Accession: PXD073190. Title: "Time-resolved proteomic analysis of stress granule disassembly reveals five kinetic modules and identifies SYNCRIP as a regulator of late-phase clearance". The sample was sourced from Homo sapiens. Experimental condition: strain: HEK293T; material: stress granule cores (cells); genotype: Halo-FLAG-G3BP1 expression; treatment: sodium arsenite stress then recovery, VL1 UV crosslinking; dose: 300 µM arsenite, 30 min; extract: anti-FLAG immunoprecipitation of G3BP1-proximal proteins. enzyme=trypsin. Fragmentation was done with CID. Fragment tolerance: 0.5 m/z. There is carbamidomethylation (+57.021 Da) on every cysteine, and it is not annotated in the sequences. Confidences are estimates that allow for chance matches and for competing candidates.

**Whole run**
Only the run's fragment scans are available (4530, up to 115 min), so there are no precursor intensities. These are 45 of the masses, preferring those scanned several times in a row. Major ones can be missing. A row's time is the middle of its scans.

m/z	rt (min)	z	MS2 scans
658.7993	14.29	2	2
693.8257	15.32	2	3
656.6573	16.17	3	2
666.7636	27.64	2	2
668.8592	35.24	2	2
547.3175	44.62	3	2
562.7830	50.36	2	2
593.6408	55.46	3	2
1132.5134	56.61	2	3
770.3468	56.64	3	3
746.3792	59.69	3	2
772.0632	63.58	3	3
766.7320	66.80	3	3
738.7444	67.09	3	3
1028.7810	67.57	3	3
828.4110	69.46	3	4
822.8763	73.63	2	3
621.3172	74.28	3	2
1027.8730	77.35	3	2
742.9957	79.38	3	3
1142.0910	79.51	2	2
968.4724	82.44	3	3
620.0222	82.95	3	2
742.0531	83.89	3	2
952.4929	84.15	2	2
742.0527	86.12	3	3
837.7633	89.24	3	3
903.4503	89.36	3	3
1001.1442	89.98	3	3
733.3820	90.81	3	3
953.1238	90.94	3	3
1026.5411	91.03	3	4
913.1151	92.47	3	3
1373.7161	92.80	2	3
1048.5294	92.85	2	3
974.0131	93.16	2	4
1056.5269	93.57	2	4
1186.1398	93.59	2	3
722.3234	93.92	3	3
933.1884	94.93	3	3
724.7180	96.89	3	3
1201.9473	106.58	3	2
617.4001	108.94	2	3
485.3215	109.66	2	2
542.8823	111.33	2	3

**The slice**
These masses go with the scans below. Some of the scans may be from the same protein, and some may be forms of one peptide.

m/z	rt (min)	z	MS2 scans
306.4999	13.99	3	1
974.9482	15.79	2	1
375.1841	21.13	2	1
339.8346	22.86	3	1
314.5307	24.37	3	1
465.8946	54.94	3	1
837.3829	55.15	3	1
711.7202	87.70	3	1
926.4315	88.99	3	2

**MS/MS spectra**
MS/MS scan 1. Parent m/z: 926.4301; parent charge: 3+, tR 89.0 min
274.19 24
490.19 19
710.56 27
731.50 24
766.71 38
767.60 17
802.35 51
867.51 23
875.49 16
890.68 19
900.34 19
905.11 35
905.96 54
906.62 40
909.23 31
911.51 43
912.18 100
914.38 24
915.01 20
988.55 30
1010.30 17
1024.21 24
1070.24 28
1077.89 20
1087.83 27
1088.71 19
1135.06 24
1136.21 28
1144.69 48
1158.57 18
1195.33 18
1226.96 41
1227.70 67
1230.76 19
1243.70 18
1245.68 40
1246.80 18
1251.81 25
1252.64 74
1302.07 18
Top candidate: YCGQLQM(+15.99)IQEQISNLEAQITDVR, carrying an aluminium ion in place of three protons (+23.958 Da) at an undetermined site
Confidence: uncertain, 40%
Protein: Keratin, type I cytoskeletal 9 (KRT9, P35527) (or a close relative), a common contaminant, if the peptide is right
Annotated peaks: y2 274.19 | y4 490.19 | y6 731.50 | y7 802.35 | y10 1158.57 | y11 1245.68 | y19 2+ 1135.06 | y21 2+ 1227.70 | b8 1010.30 | b11 2+ 710.56 | b12 2+ 766.71 | b14 2+ 867.51 | b16 2+ 988.55 | b17 2+ 1024.21 | b18 2+ 1087.83 | b19 2+ 1144.69 | b20 2+ 1195.33 | b21 2+ 1252.64 | b22 2+ 1302.07 | y8-NH3 914.38 | y15-H2O 2+ 875.49 | b15-H2O 2+ 915.01 | b21-H2O 2+ 1243.70 | y11 M+1 1246.80

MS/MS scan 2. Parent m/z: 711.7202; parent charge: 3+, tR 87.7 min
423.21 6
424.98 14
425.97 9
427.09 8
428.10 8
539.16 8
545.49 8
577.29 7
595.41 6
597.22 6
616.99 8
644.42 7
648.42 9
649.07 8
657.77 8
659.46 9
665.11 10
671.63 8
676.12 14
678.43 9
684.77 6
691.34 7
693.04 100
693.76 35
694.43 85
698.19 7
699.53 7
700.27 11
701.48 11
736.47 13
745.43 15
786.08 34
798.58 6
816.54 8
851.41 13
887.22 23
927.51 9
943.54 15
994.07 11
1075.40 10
Top candidate: GPDTYNSQVLIEATVIALTK
Confidence: probable, 90%
Protein: Neurofibromin (NF1, P21359)
Annotated peaks: y5 545.49 | y6 644.42 | y8 816.54 | y13 2+ 700.27 | b6 648.42 | b10 1075.40 | b12 2+ 659.46 | b13 2+ 694.43 | b16 2+ 851.41 | b17 2+ 887.22 | b18 2+ 943.54 | b19 2+ 994.07 | y8-H2O 798.58 | y9-H2O 927.51 | b14-H2O 2+ 736.47 | b15-H2O 2+ 786.08 | y7 or b14 2+ 745.43

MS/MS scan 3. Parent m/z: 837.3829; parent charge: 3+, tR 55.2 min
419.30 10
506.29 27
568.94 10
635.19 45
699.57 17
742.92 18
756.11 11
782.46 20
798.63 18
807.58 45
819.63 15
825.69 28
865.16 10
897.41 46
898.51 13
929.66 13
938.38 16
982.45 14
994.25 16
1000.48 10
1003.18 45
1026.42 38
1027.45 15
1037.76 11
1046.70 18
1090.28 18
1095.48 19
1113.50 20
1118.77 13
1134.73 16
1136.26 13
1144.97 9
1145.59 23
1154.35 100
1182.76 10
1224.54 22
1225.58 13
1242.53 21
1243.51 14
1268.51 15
Top candidate: EIETYHNLLEGGQEDFESSGAGK
Confidence: secure, 99%
Protein: Keratin, type I cytoskeletal 9 (KRT9, P35527) (or a close relative), a common contaminant
Annotated peaks: y5 419.30 | y6 506.29 | y7 635.19 | y8 782.46 | y9 897.41 | y10 1026.42 | y13 1268.51 | y14 2+ 699.57 | y15 2+ 756.11 | y21 2+ 1134.73 | b8 1000.48 | b9 1113.50 | b10 1242.53 | b13 2+ 742.92 | b14 2+ 807.58 | b15 2+ 865.16 | b17 2+ 1003.18 | b18 2+ 1046.70 | b19 2+ 1090.28 | b20 2+ 1118.77 | b22 2+ 1182.76 | b8-H2O 982.45 | b9-H2O 1095.48 | b10-H2O 1224.54 | b21-H2O 2+ 1144.97 | b16 2+ or y18 2+ 938.38 | y11 or b21 2+ 1154.35 | y9 M+1 898.51 | y10 M+1 1027.45 | b10 M+1 1243.51

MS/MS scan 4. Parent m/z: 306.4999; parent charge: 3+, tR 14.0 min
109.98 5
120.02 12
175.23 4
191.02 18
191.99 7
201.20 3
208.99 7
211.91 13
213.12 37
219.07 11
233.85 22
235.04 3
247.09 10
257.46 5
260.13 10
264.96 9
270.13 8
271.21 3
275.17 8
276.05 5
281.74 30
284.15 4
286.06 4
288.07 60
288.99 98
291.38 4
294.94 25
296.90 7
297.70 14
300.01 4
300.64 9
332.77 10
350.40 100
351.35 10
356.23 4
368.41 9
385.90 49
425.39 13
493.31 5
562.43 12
Top candidate: FAHHHLR
Confidence: secure, 99%
Protein: Isoform 3 of Mitogen-activated protein kinase kinase kinase kinase 4 (MAP4K4, O95819-3) (or a close relative)
Annotated peaks: y1 175.23 | y2 288.07 | y3 425.39 | y3 2+ 213.12 | y4 562.43 | y4 2+ 281.74 | y5 2+ 350.40 | y6 2+ 385.90 | b2 219.07 | b3 356.23 | b4 493.31 | b4 2+ 247.09 | y2-H2O 270.13 | b2-H2O 201.20 | a2 191.02 | precursor-H2O 3+ 300.64 | imm. F 120.02

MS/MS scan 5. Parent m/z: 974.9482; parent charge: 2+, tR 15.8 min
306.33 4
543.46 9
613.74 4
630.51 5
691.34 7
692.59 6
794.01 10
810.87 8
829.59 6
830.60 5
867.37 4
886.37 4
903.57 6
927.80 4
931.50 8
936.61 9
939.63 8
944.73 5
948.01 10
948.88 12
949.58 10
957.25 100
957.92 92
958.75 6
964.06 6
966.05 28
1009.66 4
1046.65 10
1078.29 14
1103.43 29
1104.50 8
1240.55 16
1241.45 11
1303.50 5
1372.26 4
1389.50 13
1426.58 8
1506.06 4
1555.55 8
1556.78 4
Top candidate: QSLGHGQ(+0.98)HGSGSGQSPSPSR
Confidence: probable, 85%
Protein: Hornerin (HRNR, Q86YZ3), a common contaminant
Annotated peaks: y6 630.51 | y11 1046.65 | y12 1103.43 | y13 1240.55 | y15 1426.58 | y17 2+ 810.87 | y18 2+ 867.37 | b9 903.57 | b7-H2O 691.34 | b8-NH3 829.59 | b9-NH3 886.37 | b15-NH3 1389.50 | y5 or y12-H2O 2+ 543.46 | precursor-H2O 2+ 966.05 | y12 M+1 1104.50 | y13 M+1 1241.45

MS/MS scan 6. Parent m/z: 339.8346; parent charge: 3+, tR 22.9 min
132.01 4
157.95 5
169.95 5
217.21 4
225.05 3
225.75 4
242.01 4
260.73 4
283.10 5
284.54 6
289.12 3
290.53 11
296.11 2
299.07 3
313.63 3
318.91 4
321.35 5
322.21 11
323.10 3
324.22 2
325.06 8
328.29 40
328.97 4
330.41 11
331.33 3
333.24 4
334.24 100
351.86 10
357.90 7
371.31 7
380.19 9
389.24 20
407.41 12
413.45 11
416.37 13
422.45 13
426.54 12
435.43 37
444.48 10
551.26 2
Top candidate: WEHDKFR
Confidence: secure, 99%
Protein: Protein CASC3 (CASC3, O15234)
Annotated peaks: y2 322.21 | y5 2+ 351.86 | y6 2+ 416.37 | b6 2+ 422.45 | y6-H2O 2+ 407.41 | b6-H2O 2+ 413.45 | precursor-H2O 3+ 334.24

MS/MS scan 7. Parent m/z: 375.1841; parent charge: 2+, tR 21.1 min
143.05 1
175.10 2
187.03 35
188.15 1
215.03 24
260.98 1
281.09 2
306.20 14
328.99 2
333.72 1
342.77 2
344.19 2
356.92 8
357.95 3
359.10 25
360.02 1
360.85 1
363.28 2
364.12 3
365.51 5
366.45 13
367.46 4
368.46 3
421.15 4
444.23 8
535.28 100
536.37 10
Top candidate: EGGISMR
Confidence: probable, 90%
Protein: Eukaryotic translation initiation factor 4 gamma 3 (EIF4G3, O43432)
Annotated peaks: y1 175.10 | y2 306.20 | b2 187.03 | b5 444.23 | precursor-H2O 2+ 366.45

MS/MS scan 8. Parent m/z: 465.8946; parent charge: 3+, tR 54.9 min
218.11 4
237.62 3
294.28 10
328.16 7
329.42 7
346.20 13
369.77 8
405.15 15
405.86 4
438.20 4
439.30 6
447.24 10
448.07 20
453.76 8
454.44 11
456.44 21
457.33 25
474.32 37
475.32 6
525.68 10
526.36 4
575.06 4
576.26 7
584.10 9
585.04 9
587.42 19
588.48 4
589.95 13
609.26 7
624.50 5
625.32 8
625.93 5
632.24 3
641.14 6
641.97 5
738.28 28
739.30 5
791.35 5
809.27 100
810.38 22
Top candidate: LNDLEEALQQAK with an aluminium ion in place of three protons (+23.958 Da); the site is not settled
Confidence: probable, 90%
Protein: Keratin, type II cytoskeletal 2 epidermal (KRT2, P35908) (or a close relative), a common contaminant
Annotated peaks: y2 218.11 | y3 346.20 | y4 474.32 | y4 2+ 237.62 | y5 587.42 | y5 2+ 294.28 | y10 2+ 585.04 | b6 738.28 | b6 2+ 369.77 | b7 809.27 | b7 2+ 405.15 | b9 2+ 525.68 | b10 2+ 589.95 | b11 2+ 625.32 | y3-H2O 328.16 | y4-NH3 457.33 | b4-H2O 438.20 | b4-NH3 439.30 | b7-H2O 791.35 | b4 or y4-H2O 456.44 | y4 M+1 475.32 | y5 M+1 588.48 | b6 M+1 739.30 | b7 M+1 810.38

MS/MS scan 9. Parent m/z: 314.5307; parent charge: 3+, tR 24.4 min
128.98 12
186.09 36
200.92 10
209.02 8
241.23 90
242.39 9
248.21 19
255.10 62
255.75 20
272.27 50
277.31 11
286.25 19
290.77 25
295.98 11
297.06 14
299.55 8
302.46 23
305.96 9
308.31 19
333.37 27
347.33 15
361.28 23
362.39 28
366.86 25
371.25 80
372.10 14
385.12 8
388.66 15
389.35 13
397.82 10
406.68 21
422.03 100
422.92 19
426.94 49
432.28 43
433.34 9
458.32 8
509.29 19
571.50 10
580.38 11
Top candidate: QIKPNLTK
Confidence: probable, 90%
Protein: DNA mismatch repair protein Mlh3 (MLH3, Q9UHC1)
Annotated peaks: y2 248.21 | y3 361.28 | y7 3+ 272.27 | b3 2+ 186.09 | y4-NH3 458.32

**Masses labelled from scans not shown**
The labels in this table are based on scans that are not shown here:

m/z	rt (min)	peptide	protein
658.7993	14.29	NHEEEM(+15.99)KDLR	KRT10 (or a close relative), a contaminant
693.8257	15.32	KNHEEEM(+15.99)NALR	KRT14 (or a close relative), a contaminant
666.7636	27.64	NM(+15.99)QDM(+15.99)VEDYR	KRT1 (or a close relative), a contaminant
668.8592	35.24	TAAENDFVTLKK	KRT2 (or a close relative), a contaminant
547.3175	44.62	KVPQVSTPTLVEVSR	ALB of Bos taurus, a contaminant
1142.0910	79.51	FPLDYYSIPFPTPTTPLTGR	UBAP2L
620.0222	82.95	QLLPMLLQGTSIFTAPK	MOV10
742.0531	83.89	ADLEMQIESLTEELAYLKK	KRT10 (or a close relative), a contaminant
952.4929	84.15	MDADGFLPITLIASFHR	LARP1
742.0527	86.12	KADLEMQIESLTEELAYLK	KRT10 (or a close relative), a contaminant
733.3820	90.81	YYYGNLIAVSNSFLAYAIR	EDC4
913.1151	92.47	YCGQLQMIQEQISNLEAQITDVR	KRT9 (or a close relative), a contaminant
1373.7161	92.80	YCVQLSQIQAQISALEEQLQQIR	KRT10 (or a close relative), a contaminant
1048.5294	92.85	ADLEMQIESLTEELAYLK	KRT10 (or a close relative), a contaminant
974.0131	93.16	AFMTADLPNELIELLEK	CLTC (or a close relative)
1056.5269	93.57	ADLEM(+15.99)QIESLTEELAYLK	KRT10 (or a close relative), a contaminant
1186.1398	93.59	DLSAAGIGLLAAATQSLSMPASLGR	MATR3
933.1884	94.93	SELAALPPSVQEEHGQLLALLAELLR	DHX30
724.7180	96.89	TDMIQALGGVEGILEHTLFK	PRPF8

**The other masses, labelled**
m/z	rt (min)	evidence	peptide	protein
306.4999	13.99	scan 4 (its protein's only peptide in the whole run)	FAHHHLR	MAP4K4 (or a close relative) (rests on one peptide)
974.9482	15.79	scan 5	QSLGHGQ(+0.98)HGSGSGQSPSPSR	HRNR, a contaminant
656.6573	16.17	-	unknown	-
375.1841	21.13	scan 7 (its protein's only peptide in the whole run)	EGGISMR	EIF4G3 (rests on one peptide)
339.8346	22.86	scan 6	WEHDKFR	CASC3
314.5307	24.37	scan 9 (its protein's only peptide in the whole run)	QIKPNLTK	MLH3 (rests on one peptide)
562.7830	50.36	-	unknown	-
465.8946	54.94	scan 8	LNDLEEALQQAK and an aluminium ion in place of three protons (+23.958 Da), position not fixed by the fragments	KRT2 (or a close relative), a contaminant
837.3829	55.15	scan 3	EIETYHNLLEGGQEDFESSGAGK	KRT9 (or a close relative), a contaminant
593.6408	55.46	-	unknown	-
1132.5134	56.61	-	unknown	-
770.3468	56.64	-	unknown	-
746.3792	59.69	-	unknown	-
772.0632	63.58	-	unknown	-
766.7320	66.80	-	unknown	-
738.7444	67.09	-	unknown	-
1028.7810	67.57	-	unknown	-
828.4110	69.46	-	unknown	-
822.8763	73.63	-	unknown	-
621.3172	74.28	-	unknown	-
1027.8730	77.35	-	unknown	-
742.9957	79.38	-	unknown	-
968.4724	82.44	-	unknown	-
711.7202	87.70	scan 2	GPDTYNSQVLIEATVIALTK	NF1
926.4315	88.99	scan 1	YCGQLQM(+15.99)IQEQISNLEAQITDVR with an aluminium ion in place of three protons (+23.958 Da); the site is not settled (only a guess)	KRT9 (or a close relative), a contaminant, if the peptide is right
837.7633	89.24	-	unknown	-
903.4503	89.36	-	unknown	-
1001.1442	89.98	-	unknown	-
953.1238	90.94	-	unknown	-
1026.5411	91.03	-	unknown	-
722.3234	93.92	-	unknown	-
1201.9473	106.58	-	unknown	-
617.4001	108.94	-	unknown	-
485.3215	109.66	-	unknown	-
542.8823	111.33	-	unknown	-